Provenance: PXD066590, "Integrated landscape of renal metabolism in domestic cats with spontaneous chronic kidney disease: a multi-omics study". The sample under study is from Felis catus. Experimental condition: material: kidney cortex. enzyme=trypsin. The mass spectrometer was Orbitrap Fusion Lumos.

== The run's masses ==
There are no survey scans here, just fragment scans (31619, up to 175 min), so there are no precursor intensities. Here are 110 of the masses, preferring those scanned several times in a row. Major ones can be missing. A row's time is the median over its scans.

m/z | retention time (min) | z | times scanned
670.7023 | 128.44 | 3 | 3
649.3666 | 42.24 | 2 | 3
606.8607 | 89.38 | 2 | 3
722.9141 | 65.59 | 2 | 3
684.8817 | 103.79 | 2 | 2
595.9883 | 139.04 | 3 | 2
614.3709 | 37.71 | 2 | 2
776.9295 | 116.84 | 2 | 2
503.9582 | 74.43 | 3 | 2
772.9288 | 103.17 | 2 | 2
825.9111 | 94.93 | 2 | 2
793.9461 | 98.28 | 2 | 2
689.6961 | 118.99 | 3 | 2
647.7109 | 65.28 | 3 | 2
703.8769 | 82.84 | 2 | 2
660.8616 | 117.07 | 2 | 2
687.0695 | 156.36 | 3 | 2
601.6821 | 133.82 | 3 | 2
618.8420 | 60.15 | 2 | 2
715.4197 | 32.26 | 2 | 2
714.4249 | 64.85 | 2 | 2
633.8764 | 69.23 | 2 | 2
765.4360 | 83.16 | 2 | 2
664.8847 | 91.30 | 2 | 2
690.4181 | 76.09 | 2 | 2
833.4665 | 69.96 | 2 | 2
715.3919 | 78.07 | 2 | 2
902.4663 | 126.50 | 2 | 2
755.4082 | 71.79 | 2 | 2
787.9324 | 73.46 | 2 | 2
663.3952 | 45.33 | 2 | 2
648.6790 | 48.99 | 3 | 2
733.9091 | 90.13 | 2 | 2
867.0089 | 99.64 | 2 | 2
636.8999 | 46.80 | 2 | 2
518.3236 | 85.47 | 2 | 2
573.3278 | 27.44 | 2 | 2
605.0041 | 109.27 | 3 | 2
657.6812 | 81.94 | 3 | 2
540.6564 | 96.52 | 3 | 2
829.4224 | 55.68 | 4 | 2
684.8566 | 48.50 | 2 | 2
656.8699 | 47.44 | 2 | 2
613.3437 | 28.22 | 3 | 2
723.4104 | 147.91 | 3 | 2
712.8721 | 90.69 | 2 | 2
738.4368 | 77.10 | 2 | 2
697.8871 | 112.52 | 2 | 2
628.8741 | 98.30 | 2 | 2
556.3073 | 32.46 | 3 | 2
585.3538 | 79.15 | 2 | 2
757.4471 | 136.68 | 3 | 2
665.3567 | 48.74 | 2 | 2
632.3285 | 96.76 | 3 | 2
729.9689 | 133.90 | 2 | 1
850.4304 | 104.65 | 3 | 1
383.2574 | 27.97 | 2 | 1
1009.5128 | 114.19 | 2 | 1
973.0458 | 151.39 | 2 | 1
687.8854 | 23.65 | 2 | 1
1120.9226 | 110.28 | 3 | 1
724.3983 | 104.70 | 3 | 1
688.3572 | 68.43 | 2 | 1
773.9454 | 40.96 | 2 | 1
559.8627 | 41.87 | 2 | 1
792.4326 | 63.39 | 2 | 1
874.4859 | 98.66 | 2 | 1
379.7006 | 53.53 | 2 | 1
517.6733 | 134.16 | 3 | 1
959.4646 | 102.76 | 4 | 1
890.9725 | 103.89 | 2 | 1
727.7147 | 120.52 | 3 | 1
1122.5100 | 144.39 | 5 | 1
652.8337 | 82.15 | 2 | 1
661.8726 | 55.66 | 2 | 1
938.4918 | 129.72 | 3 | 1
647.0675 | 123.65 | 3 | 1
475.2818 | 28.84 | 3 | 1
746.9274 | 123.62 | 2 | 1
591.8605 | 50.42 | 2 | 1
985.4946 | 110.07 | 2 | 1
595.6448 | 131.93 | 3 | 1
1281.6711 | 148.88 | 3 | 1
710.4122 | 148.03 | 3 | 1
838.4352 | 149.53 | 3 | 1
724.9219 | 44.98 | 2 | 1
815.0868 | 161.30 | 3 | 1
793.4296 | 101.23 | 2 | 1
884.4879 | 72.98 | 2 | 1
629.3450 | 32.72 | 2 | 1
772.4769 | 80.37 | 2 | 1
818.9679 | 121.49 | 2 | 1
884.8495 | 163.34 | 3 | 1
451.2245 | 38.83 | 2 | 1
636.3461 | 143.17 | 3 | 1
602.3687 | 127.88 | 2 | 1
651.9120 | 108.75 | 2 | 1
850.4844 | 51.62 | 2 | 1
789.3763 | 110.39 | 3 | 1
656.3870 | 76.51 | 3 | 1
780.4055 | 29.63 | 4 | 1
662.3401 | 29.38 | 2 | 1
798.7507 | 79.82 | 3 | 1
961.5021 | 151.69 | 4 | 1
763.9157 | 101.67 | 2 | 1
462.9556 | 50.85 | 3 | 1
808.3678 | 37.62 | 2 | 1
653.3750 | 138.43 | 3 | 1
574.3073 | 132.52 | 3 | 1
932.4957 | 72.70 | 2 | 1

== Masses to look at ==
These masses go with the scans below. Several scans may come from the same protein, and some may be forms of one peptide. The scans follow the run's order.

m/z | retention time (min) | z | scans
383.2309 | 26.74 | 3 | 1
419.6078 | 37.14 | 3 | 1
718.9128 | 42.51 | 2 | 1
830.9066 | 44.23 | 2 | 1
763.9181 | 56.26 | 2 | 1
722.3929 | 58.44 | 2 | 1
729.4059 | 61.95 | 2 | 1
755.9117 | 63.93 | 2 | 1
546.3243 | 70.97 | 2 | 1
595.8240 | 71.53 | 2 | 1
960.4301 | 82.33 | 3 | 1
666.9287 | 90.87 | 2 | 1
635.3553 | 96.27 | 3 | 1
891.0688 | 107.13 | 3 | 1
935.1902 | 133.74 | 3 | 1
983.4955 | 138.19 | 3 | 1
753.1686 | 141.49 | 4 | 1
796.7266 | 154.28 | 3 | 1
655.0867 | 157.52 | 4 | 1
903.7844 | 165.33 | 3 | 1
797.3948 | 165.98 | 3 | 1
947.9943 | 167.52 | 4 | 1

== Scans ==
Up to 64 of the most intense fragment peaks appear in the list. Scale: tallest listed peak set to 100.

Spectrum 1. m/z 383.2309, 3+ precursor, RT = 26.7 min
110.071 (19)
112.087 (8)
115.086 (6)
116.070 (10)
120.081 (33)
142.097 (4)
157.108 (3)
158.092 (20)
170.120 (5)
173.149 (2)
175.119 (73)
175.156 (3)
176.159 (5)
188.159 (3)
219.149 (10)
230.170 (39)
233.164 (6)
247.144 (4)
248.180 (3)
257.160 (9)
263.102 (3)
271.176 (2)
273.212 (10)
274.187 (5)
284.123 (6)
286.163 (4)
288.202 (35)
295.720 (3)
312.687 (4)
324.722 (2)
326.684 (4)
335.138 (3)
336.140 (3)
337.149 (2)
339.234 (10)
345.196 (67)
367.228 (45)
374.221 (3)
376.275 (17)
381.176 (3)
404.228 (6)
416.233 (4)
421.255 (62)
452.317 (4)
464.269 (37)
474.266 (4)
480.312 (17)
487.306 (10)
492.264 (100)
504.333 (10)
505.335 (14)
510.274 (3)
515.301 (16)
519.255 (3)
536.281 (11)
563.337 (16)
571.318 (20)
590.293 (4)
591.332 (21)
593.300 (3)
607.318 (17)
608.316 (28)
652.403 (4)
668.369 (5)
Likeliest peptide: [TMT6plex]-HLPPADLR (99%)
Source protein: CN hydrolase domain-containing protein (UPB1, A0ABI8A9B9)
Peak labels:
y1	175.119
b1	367.228
tag ion	230.170
y2	288.202
y1-NH3	158.092
y5	571.318
imm H	110.071
b2	480.312
a1	339.234
imm R-NH3	112.087
int(PAD)	284.123
y6	668.369
y4	474.266
y5++	286.163
a2	452.317
int(PPAD)	381.176
y1-H2O	157.108
y2-NH3	271.176

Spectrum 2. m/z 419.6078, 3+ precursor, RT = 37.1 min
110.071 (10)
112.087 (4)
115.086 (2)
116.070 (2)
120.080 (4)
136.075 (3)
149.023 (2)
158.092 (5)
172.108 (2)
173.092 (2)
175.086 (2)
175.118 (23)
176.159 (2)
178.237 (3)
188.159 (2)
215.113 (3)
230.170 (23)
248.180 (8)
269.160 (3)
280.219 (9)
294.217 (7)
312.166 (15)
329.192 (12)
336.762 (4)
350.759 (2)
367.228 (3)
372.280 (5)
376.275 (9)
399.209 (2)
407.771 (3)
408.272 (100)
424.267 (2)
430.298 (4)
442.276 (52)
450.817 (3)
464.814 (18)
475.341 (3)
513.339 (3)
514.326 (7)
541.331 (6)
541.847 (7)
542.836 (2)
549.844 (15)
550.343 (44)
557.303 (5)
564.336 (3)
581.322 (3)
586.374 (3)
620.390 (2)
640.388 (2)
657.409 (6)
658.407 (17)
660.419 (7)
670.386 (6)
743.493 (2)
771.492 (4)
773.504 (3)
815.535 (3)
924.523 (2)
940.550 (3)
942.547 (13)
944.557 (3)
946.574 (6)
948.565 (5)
Likeliest peptide: [TMT6plex]-K[TMT6plex]LDLPGR (99%)
Source protein: CN hydrolase domain-containing protein (UPB1, A0ABI8A9B9)
Peak labels:
b3++	408.272
y4	442.276
y1	175.118
tag ion	230.170
b4++	464.814
y3-NH3	312.166
y3	329.192
b6++	541.847
b1++	294.217
y6	670.386
y1-NH3	158.092
y5	557.303
imm R-NH3	112.087
b5++	513.339
b3	815.535
y2-NH3	215.113
b2++	350.759
y4-H2O	424.267

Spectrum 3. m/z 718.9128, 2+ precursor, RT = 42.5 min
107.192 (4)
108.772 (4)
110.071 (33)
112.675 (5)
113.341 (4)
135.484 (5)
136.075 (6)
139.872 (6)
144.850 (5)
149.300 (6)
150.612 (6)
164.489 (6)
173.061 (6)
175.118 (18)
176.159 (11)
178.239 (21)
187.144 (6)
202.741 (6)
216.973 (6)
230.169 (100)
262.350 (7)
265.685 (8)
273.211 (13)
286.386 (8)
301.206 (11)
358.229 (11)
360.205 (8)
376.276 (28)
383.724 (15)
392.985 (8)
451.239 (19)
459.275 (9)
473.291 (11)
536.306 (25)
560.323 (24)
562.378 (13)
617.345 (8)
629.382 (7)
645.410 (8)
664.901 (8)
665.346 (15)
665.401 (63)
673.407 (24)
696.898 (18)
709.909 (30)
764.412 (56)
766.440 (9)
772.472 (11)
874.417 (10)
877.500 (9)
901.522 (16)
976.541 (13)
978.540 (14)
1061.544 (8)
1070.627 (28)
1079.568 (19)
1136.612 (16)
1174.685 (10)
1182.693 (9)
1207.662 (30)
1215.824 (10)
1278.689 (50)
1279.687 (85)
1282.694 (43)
Likeliest peptide: [TMT6plex]-AGTTLVEC[Carbamidomethyl]K[TMT6plex] (99%)
Source protein: Probable imidazolonepropionase (AMDHD1, A0ABI7XUB9)
Peak labels:
tag ion	230.169
y4	764.412
p-H2O++	709.909
y1	376.276
y2	536.306
b4	560.323
b5	673.407
y8	1136.612
b7	901.522
y3	665.346
y6	978.540
a1	273.211
b1	301.206
b2	358.229
b6	772.472
b3	459.275
y5	877.500
a5	645.410
b8	1061.544

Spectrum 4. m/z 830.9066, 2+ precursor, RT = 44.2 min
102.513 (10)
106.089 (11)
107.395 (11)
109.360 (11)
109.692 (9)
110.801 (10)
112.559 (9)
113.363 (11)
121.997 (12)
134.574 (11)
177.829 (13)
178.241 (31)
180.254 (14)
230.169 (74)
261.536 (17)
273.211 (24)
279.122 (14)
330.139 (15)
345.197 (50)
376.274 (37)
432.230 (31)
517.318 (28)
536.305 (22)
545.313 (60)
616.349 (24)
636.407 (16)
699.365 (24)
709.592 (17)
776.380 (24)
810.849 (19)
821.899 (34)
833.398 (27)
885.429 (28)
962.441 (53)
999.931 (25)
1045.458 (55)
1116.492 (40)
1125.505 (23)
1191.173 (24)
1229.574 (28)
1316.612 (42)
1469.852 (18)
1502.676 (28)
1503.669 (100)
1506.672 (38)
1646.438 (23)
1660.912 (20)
Likeliest peptide: [TMT6plex]-DSLAC[Carbamidomethyl]GEYC[Carbamidomethyl]K[TMT6plex] (99%)
Source protein: STAS domain-containing protein (SLC26A2, A0ABI7Z148)
Peak labels:
tag ion	230.169
b3	545.313
y6	1045.458
b7	962.441
b1	345.197
y9	1316.612
y7	1116.492
y1	376.274
p-H2O++	821.899
b2	432.230
y8	1229.574
y5	885.429
a3	517.318
b6	833.398
y3	699.365
b4	616.349
b5	776.380
b8	1125.505
y2	536.305

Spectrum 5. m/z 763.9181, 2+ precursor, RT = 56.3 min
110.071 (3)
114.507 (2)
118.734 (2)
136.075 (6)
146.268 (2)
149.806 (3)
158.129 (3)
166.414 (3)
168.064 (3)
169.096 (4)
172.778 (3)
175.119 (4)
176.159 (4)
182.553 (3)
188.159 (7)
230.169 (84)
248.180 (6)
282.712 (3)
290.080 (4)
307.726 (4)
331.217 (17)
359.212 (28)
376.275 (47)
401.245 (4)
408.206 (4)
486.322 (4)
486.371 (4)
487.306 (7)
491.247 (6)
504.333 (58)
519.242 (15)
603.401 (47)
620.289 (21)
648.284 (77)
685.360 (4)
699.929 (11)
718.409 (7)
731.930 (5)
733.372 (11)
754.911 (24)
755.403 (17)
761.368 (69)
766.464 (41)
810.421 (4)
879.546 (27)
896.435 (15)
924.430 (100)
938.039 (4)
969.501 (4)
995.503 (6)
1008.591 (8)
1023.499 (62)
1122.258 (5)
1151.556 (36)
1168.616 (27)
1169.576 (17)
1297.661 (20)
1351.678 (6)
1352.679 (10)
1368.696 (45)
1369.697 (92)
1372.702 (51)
Likeliest peptide: [TMT6plex]-EC[Carbamidomethyl]ELYVQK[TMT6plex] (99%)
Source protein: cAMP-dependent protein kinase type I-alpha regulatory subunit (PRKAR1A, A0ABI7X0D1)
Peak labels:
b5	924.430
tag ion	230.169
b3	648.284
b4	761.368
b6	1023.499
y2	504.333
y3	603.401
y1	376.275
y4	766.464
b7	1151.556
b1	359.212
y5	879.546
y7	1168.616
p-H2O++	754.911
a3	620.289
p-NH3++	755.403
a1	331.217
a5	896.435
b2	519.242
a4	733.372
y6	1008.591
y2-NH3	487.306
imm Y	136.075
a2	491.247
a6	995.503
int(C[Carbamidomethyl]E)	290.080
y2-H2O	486.322

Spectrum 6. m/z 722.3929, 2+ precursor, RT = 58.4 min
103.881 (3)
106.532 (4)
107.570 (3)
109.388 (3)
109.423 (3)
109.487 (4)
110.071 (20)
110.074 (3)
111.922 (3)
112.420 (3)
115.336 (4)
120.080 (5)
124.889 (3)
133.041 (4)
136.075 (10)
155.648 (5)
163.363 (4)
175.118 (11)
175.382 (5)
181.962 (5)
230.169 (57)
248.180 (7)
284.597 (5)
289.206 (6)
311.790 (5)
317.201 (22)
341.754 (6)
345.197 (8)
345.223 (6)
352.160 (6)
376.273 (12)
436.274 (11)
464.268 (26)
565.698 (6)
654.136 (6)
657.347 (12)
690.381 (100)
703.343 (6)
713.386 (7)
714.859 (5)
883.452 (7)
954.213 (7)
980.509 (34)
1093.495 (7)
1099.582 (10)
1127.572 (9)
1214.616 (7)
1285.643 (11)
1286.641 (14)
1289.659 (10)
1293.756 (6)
Likeliest peptide: [TMT6plex]-SFPPPGSAEGLR (90%)
Source protein: Methylosome subunit pICln (CLNS1A, A0ABI8AGU2)
Peak labels:
tag ion	230.169
y10	980.509
b2	464.268
b1	317.201
a2	436.274
y1	175.118
y11	1127.572
y9	883.452
p-H2O++	713.386
y3	345.223
a1	289.206
imm F	120.080

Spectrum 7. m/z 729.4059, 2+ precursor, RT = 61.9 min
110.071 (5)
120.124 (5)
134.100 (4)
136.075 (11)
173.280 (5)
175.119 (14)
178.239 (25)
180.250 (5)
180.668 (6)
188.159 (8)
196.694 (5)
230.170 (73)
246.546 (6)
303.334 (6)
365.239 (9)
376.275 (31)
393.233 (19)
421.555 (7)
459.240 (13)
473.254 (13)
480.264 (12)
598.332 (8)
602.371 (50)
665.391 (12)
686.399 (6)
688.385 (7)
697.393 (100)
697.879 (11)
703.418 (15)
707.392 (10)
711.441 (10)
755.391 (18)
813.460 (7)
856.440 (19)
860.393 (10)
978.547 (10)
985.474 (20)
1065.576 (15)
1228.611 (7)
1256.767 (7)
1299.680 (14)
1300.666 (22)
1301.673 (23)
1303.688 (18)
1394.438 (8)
Likeliest peptide: [TMT6plex]-YSFQTPEK[TMT6plex] (99%)
Source protein: Serum/glucocorticoid regulated kinase 2 (SGK2, A0ABI7YT59)
Peak labels:
tag ion	230.170
y3	602.371
y1	376.275
b5	856.440
b1	393.233
b4	755.391
y7	1065.576
y4	703.418
b2	480.264
imm Y	136.075
y6	978.547
a1	365.239
y5-H2O	813.460

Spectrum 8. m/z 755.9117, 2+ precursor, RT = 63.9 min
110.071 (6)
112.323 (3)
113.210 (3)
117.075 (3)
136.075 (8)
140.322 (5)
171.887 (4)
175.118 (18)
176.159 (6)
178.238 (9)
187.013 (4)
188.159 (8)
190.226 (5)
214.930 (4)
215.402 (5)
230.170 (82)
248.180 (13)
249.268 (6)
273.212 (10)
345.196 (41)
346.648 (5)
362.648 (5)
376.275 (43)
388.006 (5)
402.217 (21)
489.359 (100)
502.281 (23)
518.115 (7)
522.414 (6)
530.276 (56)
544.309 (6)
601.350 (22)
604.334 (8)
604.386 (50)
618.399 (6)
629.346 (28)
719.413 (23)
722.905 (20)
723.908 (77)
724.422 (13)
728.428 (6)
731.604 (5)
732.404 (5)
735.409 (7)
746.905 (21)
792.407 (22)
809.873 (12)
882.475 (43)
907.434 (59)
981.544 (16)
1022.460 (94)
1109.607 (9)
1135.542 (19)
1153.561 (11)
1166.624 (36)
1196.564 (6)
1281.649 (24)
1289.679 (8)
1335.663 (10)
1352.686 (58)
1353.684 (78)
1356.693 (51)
Likeliest peptide: [TMT6plex]-DGQVYDDLK[TMT6plex] (99%)
Source protein: N-acylglucosamine 2-epimerase (RENBP, A0ABI7VT83)
Peak labels:
y2	489.359
b7	1022.460
tag ion	230.170
b6	907.434
b3	530.276
y3	604.386
y1	376.275
y5	882.475
b1	345.196
y8	1166.624
b4	629.346
a3	502.281
y4	719.413
b5	792.407
a4	601.350
b2	402.217
p-H2O++	746.905
b8	1135.542
y6	981.544
y7	1109.607
imm Y	136.075

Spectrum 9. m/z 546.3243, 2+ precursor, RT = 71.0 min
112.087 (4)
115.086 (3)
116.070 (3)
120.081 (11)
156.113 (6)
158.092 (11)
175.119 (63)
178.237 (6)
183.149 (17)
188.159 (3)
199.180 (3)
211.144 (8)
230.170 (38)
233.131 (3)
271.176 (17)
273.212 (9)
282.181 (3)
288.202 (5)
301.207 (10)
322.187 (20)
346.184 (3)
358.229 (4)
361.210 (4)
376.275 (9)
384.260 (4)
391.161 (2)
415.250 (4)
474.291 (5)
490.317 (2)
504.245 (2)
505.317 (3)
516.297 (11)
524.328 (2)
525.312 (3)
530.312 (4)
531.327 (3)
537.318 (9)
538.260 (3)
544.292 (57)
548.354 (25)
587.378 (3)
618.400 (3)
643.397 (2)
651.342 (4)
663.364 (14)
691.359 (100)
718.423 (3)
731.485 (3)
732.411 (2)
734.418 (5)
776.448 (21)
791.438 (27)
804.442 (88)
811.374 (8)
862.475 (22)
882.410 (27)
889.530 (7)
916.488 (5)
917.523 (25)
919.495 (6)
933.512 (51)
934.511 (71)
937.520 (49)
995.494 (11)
Likeliest peptide: [TMT6plex]-AGGEFLLR (99%)
Source protein: N-acylglucosamine 2-epimerase (RENBP, A0ABI7VT83)
Peak labels:
b5	691.359
b6	804.442
y1	175.119
b4	544.292
tag ion	230.170
y7	791.438
y4	548.354
b7	917.523
a6	776.448
y2-NH3	271.176
a5	663.364
imm F	120.081
y1-NH3	158.092
a4	516.297
b1	301.207
a1	273.212
p-H2O++	537.318
a7	889.530
y2	288.202
y6	734.418
b3	415.250
imm R-NH3	112.087
b2	358.229
y3-NH3	384.260
y4-NH3	531.327
int(GGEF)	391.161

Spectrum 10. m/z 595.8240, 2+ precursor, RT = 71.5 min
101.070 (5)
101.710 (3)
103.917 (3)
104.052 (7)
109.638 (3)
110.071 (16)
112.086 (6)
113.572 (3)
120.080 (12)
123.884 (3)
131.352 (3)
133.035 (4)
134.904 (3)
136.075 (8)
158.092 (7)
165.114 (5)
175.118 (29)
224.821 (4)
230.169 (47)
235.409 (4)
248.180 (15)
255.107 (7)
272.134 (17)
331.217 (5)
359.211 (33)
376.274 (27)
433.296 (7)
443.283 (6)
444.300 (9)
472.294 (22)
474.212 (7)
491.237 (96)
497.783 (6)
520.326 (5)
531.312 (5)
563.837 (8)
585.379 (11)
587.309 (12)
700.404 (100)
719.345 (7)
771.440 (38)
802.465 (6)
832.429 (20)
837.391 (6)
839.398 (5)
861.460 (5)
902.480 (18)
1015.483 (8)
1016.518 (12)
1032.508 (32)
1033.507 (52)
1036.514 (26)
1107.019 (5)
Likeliest peptide: [TMT6plex]-EILDAMNR (99%)
Source protein: glycerol kinase (GK, A0ABI7YSC8)
Peak labels:
b4	700.404
y4	491.237
tag ion	230.169
b5	771.440
b1	359.211
y1	175.118
b2	472.294
y7	832.429
b6	902.480
y2-NH3	272.134
p-NH3++	587.309
b7	1016.518
b3	585.379
a2	444.300
y1-NH3	158.092
y6	719.345
imm M	104.052
y4-NH3	474.212
imm R-NH3	112.086
a1	331.217

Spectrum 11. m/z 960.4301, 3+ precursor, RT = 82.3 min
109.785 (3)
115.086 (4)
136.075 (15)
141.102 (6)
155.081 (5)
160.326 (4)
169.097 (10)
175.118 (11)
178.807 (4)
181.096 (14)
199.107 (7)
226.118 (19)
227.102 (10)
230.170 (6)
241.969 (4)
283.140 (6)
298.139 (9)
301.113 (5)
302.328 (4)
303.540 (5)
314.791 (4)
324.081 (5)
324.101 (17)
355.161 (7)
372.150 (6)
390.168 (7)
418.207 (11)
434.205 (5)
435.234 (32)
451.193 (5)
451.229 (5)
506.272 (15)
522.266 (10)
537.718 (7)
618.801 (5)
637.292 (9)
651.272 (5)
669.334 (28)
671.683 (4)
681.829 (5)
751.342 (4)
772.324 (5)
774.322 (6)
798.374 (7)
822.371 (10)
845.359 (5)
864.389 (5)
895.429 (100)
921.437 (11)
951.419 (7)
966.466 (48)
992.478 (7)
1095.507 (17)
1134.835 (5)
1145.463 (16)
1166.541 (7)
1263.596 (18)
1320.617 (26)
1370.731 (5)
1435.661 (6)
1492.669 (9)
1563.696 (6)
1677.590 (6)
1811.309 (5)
Likeliest peptide: no peptide assigned

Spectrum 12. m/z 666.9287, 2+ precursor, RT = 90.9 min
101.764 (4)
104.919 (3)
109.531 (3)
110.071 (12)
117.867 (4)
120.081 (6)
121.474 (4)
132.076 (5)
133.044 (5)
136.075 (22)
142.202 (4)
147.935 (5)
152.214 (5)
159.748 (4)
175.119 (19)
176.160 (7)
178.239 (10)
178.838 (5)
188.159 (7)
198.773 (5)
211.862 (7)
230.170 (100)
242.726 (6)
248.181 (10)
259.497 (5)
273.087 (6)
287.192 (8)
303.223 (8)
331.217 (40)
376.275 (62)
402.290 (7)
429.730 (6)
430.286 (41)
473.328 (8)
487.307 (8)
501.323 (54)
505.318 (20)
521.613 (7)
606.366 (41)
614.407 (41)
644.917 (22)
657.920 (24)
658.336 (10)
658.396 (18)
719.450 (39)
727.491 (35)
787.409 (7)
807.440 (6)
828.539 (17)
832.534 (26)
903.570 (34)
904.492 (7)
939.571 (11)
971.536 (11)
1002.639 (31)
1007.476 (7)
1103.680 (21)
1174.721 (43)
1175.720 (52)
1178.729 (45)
Likeliest peptide: [TMT6plex]-TVALLTEK[TMT6plex] (99%)
Source protein: AAA+ ATPase domain-containing protein (AFG3L2, A0ABI7W9F3)
Peak labels:
tag ion	230.170
y1	376.275
b3	501.323
y3	606.366
b4	614.407
b2	430.286
b1	331.217
y4	719.450
b5	727.491
y6	903.570
y7	1002.639
y5	832.534
p-H2O++	657.920
y2	505.318
b6	828.539
b7-H2O	939.571
y2-H2O	487.307
a3	473.328
a1	303.223
a2	402.290

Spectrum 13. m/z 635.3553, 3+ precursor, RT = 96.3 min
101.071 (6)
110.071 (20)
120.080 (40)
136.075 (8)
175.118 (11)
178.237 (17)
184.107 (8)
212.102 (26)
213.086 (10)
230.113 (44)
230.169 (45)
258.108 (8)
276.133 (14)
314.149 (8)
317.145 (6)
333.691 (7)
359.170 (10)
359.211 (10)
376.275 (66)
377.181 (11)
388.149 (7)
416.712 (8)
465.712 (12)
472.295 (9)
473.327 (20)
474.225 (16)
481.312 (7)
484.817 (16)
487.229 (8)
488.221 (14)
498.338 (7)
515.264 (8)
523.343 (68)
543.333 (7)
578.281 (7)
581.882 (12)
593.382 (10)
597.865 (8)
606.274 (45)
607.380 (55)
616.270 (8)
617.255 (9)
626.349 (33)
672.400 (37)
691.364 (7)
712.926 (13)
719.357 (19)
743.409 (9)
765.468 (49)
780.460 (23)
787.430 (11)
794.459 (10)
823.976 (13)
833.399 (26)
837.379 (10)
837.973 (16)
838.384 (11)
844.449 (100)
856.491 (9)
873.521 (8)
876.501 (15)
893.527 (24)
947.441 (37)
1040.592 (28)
Likeliest peptide: [TMT6plex]-ELAEAIK[TMT6plex]PNYSPN (99%)
Source protein: CN hydrolase domain-containing protein (UPB1, A0ABI8A9B9)
Peak labels:
b7++	607.380
tag ion	230.169
y2	230.113
y2-H2O	212.102
b11++	837.973
b9++	712.926
b10++	794.459
y2-NH3	213.086
b1	359.211
b5	743.409
b2	472.295
b6	856.491
imm Y	136.075
b3	543.333
y3	317.145

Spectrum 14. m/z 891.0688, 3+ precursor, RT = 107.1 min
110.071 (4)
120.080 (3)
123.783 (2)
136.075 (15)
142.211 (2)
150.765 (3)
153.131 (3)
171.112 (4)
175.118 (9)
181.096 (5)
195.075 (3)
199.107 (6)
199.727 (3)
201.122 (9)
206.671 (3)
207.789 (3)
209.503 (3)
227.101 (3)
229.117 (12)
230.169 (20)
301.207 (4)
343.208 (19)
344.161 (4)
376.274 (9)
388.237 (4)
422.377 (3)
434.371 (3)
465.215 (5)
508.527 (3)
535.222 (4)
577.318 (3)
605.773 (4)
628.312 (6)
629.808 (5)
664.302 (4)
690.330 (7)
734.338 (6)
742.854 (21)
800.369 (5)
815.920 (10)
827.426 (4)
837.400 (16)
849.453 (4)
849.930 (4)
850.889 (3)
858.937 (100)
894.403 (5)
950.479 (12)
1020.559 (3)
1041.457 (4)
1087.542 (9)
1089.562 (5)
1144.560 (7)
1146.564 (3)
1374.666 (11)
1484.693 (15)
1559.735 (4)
Likeliest peptide: none found

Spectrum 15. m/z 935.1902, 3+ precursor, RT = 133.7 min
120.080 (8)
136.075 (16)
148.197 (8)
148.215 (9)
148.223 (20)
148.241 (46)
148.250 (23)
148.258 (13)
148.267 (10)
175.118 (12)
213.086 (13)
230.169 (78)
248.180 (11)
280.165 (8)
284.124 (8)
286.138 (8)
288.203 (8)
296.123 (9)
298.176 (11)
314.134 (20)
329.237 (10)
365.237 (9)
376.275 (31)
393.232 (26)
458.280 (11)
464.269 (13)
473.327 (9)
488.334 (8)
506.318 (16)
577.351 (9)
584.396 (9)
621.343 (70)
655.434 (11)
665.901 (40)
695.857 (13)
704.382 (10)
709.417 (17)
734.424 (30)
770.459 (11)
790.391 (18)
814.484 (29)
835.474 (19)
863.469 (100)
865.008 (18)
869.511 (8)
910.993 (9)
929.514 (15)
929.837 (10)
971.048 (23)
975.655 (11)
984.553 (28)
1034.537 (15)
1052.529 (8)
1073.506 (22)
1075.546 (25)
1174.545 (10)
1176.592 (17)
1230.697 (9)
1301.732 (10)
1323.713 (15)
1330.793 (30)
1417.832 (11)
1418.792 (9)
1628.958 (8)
Likeliest peptide: [TMT6plex]-YIDLEPDTPLSPEELK[TMT6plex]EK[TMT6plex] (99%)
Source protein: Pleckstrin homology domain containing A6 (PLEKHA6, A0ABI7Z532)
Peak labels:
b5	863.469
tag ion	230.169
b3	621.343
y7++	665.901
y1	376.275
y7	1330.793
b4	734.424
y10++	814.484
b1	393.232
b7	1075.546
y13++	971.048
int(PDT)	314.134
a5	835.474
y11++	865.008
b8	1176.592
y8++	709.417
b2	506.318
imm Y	136.075
p-NH3+++	929.514
int(PD)	213.086
int(PLS)	298.176
y4	975.655
y8	1417.832
int(PDT-H2O)	296.123
a1	365.237
y4++	488.334
int(PLS-H2O)	280.165

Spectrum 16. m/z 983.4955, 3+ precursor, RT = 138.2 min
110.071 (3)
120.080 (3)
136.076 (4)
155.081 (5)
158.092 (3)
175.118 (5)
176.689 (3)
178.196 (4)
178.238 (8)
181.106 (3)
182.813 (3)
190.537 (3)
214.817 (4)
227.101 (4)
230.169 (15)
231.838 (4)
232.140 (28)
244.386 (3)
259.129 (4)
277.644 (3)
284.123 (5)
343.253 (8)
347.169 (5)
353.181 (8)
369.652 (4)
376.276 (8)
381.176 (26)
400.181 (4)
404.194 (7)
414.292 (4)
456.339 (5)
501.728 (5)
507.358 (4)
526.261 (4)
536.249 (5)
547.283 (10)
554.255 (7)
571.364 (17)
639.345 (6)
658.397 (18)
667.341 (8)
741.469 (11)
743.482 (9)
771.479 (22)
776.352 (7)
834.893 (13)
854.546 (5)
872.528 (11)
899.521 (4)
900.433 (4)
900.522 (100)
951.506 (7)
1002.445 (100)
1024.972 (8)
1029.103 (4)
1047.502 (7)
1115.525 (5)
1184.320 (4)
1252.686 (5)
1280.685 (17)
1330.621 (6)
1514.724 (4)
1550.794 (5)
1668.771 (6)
Likeliest peptide: [TMT6plex]-LLDSLEPPGEPGPSTNIPENDTVDGR (99%)
Source protein: PB1 domain-containing protein (TFG, A0ABI7X9T2)
Peak labels:
y9	1002.445
b6	900.522
y2	232.140
int(EPPG)	381.176
b5	771.479
b4	658.397
b3	571.364
b10	1280.685
tag ion	230.169
y16++	834.893
a6	872.528
y5	547.283
a5	743.482
b1	343.253
y20++	1024.972
int(PGPSTN)	554.255
y7	776.352
y16	1668.771
y12	1330.621
y3	347.169
int(PG)	155.081
y1	175.118
int(PGE)	284.123
y10	1115.525
y9++	501.728
b2	456.339
int(PSTN)	400.181
int(EP)	227.101
y1-NH3	158.092

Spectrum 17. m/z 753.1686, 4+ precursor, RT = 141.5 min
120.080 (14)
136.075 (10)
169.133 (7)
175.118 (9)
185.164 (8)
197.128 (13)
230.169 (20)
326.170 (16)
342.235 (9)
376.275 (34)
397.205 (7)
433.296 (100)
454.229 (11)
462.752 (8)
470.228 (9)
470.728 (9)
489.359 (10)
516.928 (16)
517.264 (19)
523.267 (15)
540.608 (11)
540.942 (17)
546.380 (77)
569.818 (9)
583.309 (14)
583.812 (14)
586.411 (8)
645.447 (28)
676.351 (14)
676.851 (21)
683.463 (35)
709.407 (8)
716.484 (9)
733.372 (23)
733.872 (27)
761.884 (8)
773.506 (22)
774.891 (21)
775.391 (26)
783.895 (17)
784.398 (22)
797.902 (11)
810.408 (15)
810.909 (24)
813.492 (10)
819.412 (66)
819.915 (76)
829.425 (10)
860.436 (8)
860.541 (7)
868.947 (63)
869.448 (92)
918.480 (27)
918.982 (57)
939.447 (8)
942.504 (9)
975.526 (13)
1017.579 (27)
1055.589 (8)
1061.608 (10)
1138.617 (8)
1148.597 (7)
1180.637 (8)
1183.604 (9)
Likeliest peptide: [TMT6plex]-DREHGDILWNTAVVISNSGAVLGK[TMT6plex] (99%)
Source protein: CN hydrolase domain-containing protein (UPB1, A0ABI8A9B9)
Peak labels:
y2	433.296
b13++ iso1	869.448
y3	546.380
b12++ iso1	819.915
b12++	819.412
b13++	868.947
b14++ iso1	918.982
y1	376.275
y4	645.447
b10++ iso1	733.872
b14++	918.480
b11-H2O++ iso1	775.391
b12-H2O++ iso1	810.909
b10++	733.372
b11++ iso1	784.398
y6	773.506
b11-H2O++	774.891
b9++ iso1	676.851
tag ion	230.169
b11++	783.895
b12-H2O++	810.408
b8++ iso1	583.812
b9++	676.351
b8++	583.309
y9	1061.608
b6++ iso1	470.728
y5	716.484
b6++	470.228
b13-NH3++	860.436
b6	939.447
y7	860.541

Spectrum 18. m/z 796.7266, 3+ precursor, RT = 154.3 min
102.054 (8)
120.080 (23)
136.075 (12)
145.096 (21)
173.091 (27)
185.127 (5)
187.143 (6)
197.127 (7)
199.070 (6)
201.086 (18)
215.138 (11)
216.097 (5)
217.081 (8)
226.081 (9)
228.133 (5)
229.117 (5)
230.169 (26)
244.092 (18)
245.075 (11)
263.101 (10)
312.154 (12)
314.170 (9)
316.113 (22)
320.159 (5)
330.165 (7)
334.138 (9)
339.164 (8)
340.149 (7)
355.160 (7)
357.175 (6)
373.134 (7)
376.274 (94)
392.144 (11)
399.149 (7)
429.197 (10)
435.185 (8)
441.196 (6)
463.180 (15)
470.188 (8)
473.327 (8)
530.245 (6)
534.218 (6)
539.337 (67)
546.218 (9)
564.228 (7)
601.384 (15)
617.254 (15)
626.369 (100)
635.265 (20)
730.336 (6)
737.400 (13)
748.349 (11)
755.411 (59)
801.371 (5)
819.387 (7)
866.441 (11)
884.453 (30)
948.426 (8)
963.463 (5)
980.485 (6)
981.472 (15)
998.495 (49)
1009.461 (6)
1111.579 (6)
Likeliest peptide: TAFDEAIAELDTLNEESYK[TMT6plex] (99%)
Source protein: 14-3-3 domain-containing protein (YWHAB, A0ABI7YDN1)
Peak labels:
y3	626.369
y1	376.274
y2	539.337
y4	755.411
y6	998.495
y5	884.453
b2	173.091
tag ion	230.169
imm F	120.080
int(DEA)	316.113
a2	145.096
b6	635.265
int(EA)	201.086
int(NE)	244.092
y6-NH3	981.472
int(AFDE)	463.180
b6-H2O	617.254
y4-H2O	737.400
imm Y	136.075
int(LDT-H2O)	312.154
int(TL)	215.138
int(DE)	245.075
int(FDE)	392.144
b7	748.349
y5-H2O	866.441
int(DEAI)	429.197
int(FD)	263.101
int(AFD)	334.138
b5-H2O	546.218
int(EAI)	314.170
int(NE-H2O)	226.081
b9	948.426
int(DT)	217.081
b4	435.185
int(LNE-H2O)	339.164
imm E	102.054
b8	819.387
int(LDT)	330.165
int(TL-H2O)	197.127
int(NEE)	373.134
b5	564.228
y7	1111.579
int(TL-CO)	187.143
int(LNE)	357.175
b7-H2O	730.336
y6-H2O	980.485
int(DT-H2O)	199.070
int(NE-CO)	216.097
int(LN)	228.133
int(AI)	185.127
b3	320.159
b8-H2O	801.371
int(LD)	229.117

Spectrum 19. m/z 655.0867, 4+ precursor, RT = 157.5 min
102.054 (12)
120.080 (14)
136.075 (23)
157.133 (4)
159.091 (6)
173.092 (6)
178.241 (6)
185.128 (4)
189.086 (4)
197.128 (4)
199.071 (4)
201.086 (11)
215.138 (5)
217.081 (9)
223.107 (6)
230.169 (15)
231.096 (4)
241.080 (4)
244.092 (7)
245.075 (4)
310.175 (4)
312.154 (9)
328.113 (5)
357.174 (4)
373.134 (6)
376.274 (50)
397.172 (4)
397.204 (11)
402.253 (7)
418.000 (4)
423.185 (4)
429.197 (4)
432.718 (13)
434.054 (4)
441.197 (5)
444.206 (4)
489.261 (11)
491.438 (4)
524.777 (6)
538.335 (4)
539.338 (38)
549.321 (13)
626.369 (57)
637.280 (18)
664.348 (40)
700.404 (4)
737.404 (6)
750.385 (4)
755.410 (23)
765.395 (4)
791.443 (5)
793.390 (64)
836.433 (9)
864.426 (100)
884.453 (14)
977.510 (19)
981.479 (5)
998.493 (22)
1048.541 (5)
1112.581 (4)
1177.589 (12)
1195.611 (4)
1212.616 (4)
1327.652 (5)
Compared with scan 18, the neutral mass is about 229.16 Da heavier. The peaks in common include scan 18's y1, y2, y3, y4, y5 and y6. Shifted by that mass: that scan's b2 to 402.253, b3 to 549.321, b4 to 664.348, b5 to 793.390, b6 to 864.426.
Likeliest peptide: [TMT6plex]-TAFDEAIAELDTLNEESYK[TMT6plex] (99%)
Source protein: 14-3-3 domain-containing protein (YWHAB, A0ABI7YDN1)
Peak labels:
b6	864.426
b5	793.390
y3	626.369
y1	376.274
b4	664.348
y2	539.338
imm Y	136.075
y4	755.410
y6	998.493
b7	977.510
tag ion	230.169
imm F	120.080
y5	884.453
b3	549.321
b9	1177.589
imm E	102.054
int(EA)	201.086
a6	836.433
int(DT)	217.081
int(NE)	244.092
b2	402.253
y4-H2O	737.404
int(NEE)	373.134
int(EA-CO)	173.092
int(TL)	215.138
b8	1048.541
y9	1327.652
int(TL-H2O)	197.128
int(AI)	185.128
int(DT-H2O)	199.071
a5	765.395
int(DEAI)	429.197
int(AI-CO)	157.133
y8	1212.616
int(DE)	245.075
int(LNE)	357.174
int(DTLN)	444.206
int(DT-CO)	189.086

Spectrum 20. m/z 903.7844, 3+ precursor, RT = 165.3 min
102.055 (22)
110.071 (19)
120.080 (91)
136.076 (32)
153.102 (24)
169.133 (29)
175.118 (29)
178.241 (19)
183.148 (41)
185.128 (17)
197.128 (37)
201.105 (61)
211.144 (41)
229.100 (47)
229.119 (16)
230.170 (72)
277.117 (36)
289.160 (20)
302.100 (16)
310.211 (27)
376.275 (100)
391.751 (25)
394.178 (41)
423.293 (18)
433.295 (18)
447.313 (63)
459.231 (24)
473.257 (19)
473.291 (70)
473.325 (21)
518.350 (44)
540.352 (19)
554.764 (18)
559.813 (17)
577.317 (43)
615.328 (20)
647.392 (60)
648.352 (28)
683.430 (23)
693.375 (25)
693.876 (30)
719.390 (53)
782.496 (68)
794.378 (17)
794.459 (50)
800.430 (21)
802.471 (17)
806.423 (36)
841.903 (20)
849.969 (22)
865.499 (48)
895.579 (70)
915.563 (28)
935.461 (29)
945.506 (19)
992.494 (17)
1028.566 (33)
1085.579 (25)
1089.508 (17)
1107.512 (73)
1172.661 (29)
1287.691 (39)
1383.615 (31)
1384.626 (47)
Likeliest peptide: [TMT6plex]-AFEAASEGDFELQGYAFEAAK[TMT6plex] (99%)
Source protein: CN hydrolase domain-containing protein (UPB1, A0ABI8A9B9)
Peak labels:
y1	376.275
imm F	120.080
b9	1107.512
tag ion	230.170
y2	447.313
y4	647.392
b5	719.390
y5	794.459
y6	865.499
b11 iso1	1384.626
y3	518.350
b3	577.317
b6	806.423
y7	1028.566
imm Y	136.076
b11	1383.615
b7	935.461
b4	648.352
y8	1085.579
imm E	102.055
b8	992.494
b9-H2O	1089.508
int(EGD)	302.100

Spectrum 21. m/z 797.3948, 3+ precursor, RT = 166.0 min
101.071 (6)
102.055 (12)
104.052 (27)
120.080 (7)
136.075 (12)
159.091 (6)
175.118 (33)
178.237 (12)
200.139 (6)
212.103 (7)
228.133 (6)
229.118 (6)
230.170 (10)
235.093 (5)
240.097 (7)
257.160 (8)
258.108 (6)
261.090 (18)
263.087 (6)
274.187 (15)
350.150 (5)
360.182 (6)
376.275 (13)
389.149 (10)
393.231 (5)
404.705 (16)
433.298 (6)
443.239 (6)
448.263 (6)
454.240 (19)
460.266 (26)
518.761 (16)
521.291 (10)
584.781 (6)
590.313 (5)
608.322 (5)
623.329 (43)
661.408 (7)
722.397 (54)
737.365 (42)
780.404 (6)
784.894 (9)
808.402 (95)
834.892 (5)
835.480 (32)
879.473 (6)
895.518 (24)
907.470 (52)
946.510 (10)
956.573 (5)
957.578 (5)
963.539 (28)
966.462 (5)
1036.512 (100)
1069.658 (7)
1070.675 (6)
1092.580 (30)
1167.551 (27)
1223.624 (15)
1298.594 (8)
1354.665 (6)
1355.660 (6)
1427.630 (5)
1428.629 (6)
Likeliest peptide: [TMT6plex]-YQSEAVEMMEQIVYWVR (99%)
Source protein: N-acylglucosamine 2-epimerase (RENBP, A0ABI7VT83)
Peak labels:
b7	1036.512
b5	808.402
y5	722.397
b6	907.470
y4	623.329
b4	737.365
y1	175.118
y6	835.480
y8	1092.580
y7	963.539
b8	1167.551
imm M	104.052
y3	460.266
int(EM)	261.090
y9	1223.624
y2	274.187
imm E	102.055
imm Y	136.075
b2	521.291
int(MEQ)	389.149
y7-NH3	946.510
tag ion	230.170
b9	1298.594
y2-NH3	257.160
int(EQ-H2O)	240.097
int(MM)	263.087
a5	780.404
int(EQ)	258.108
y10 iso1	1355.660
int(VE)	229.118
y3-NH3	443.239
y10	1354.665
imm W	159.091
b10 iso1	1428.629
imm Q	101.071
a6	879.473
b3-H2O	590.313
b3	608.322
b10	1427.630
int(MM-CO)	235.093
b1	393.231
int(YW)	350.150

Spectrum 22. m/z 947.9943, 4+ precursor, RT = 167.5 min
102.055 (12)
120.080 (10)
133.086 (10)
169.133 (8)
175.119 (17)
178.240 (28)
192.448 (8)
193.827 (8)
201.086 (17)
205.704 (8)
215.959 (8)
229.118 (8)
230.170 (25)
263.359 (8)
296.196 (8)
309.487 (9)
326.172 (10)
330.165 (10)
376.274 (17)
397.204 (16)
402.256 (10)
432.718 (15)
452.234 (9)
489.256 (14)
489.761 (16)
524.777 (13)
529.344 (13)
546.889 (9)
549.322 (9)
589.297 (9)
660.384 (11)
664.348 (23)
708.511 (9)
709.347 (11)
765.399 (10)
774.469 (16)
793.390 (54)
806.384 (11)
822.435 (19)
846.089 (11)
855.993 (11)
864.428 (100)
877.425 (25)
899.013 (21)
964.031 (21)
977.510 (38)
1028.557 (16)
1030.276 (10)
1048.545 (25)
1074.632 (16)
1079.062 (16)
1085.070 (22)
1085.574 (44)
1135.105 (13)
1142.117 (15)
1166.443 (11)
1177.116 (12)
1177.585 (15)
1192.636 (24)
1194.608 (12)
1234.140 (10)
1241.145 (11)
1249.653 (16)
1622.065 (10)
Relative to scan 19, this peptide measures about 1171.63 Da heavier. Recurring here: that scan's b2, b3, b4, b5, b6, b7, b8 and b9.
Likeliest peptide: [TMT6plex]-TAFDEAIAELDTLN[Deamidated]EESYK[TMT6plex]DSTLIMQLLR (90%)
Source protein: 14-3-3 domain-containing protein (YWHAB, A0ABI7YDN1)
Peak labels:
b6	864.428
b5	793.390
y16++	1085.574
b7	977.510
tag ion	230.170
b8	1048.545
y18++	1192.636
b4	664.348
y13++	899.013
y1	175.119
int(EA)	201.086
y9	1074.632
b9	1177.585
y4	529.344
imm E	102.055
y19-H2O++	1241.145
y5	660.384
imm F	120.080
a5	765.399
b2	402.256
int(LDT)	330.165
b3	549.322
int(LD)	229.118

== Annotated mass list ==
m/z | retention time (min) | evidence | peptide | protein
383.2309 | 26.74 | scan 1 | [TMT6plex]-HLPPADLR | UPB1
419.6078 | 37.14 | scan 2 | [TMT6plex]-K[TMT6plex]LDLPGR | UPB1
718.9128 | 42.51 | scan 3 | [TMT6plex]-AGTTLVEC[Carbamidomethyl]K[TMT6plex] | AMDHD1
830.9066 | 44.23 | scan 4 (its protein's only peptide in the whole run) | [TMT6plex]-DSLAC[Carbamidomethyl]GEYC[Carbamidomethyl]K[TMT6plex] | SLC26A2 (rests on one peptide)
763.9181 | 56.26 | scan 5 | [TMT6plex]-EC[Carbamidomethyl]ELYVQK[TMT6plex] | PRKAR1A
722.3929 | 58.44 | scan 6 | [TMT6plex]-SFPPPGSAEGLR | CLNS1A
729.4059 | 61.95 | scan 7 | [TMT6plex]-YSFQTPEK[TMT6plex] | SGK2
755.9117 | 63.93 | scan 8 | [TMT6plex]-DGQVYDDLK[TMT6plex] | RENBP
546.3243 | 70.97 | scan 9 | [TMT6plex]-AGGEFLLR | RENBP
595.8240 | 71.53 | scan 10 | [TMT6plex]-EILDAMNR | glycerol kinase (A0ABI7YSC8)
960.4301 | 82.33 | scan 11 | unknown | -
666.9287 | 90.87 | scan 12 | [TMT6plex]-TVALLTEK[TMT6plex] | AFG3L2
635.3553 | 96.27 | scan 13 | [TMT6plex]-ELAEAIK[TMT6plex]PNYSPN | UPB1
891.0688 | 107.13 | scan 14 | unknown | -
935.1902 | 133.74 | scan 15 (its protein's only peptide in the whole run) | [TMT6plex]-YIDLEPDTPLSPEELK[TMT6plex]EK[TMT6plex] | PLEKHA6 (rests on one peptide)
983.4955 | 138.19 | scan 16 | [TMT6plex]-LLDSLEPPGEPGPSTNIPENDTVDGR | TFG
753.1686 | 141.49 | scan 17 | [TMT6plex]-DREHGDILWNTAVVISNSGAVLGK[TMT6plex] | UPB1
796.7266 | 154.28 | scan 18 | TAFDEAIAELDTLNEESYK[TMT6plex] | YWHAB
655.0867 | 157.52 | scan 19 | [TMT6plex]-TAFDEAIAELDTLNEESYK[TMT6plex] | YWHAB
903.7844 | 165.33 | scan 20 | [TMT6plex]-AFEAASEGDFELQGYAFEAAK[TMT6plex] | UPB1
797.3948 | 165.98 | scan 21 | [TMT6plex]-YQSEAVEMMEQIVYWVR | RENBP
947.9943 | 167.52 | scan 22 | [TMT6plex]-TAFDEAIAELDTLN[Deamidated]EESYK[TMT6plex]DSTLIMQLLR | YWHAB

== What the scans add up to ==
- Scans 1, 2, 13, 17 and 20: 5 peptides of CN hydrolase domain-containing protein (UPB1, A0ABI8A9B9). These scans cover residues 16-23, 36-63, 170-193 and 368-380 of its 384 residues.
- Scans 8, 9 and 21: 3 peptides of N-acylglucosamine 2-epimerase (RENBP, A0ABI7VT83). These scans cover residues 77-85, 118-125 and 175-191 of its 572 residues.
- Scans 18, 19 and 22: 2 peptides of 14-3-3 domain-containing protein (YWHAB, A0ABI7YDN1). These scans cover residues 226-254 of its 276 residues.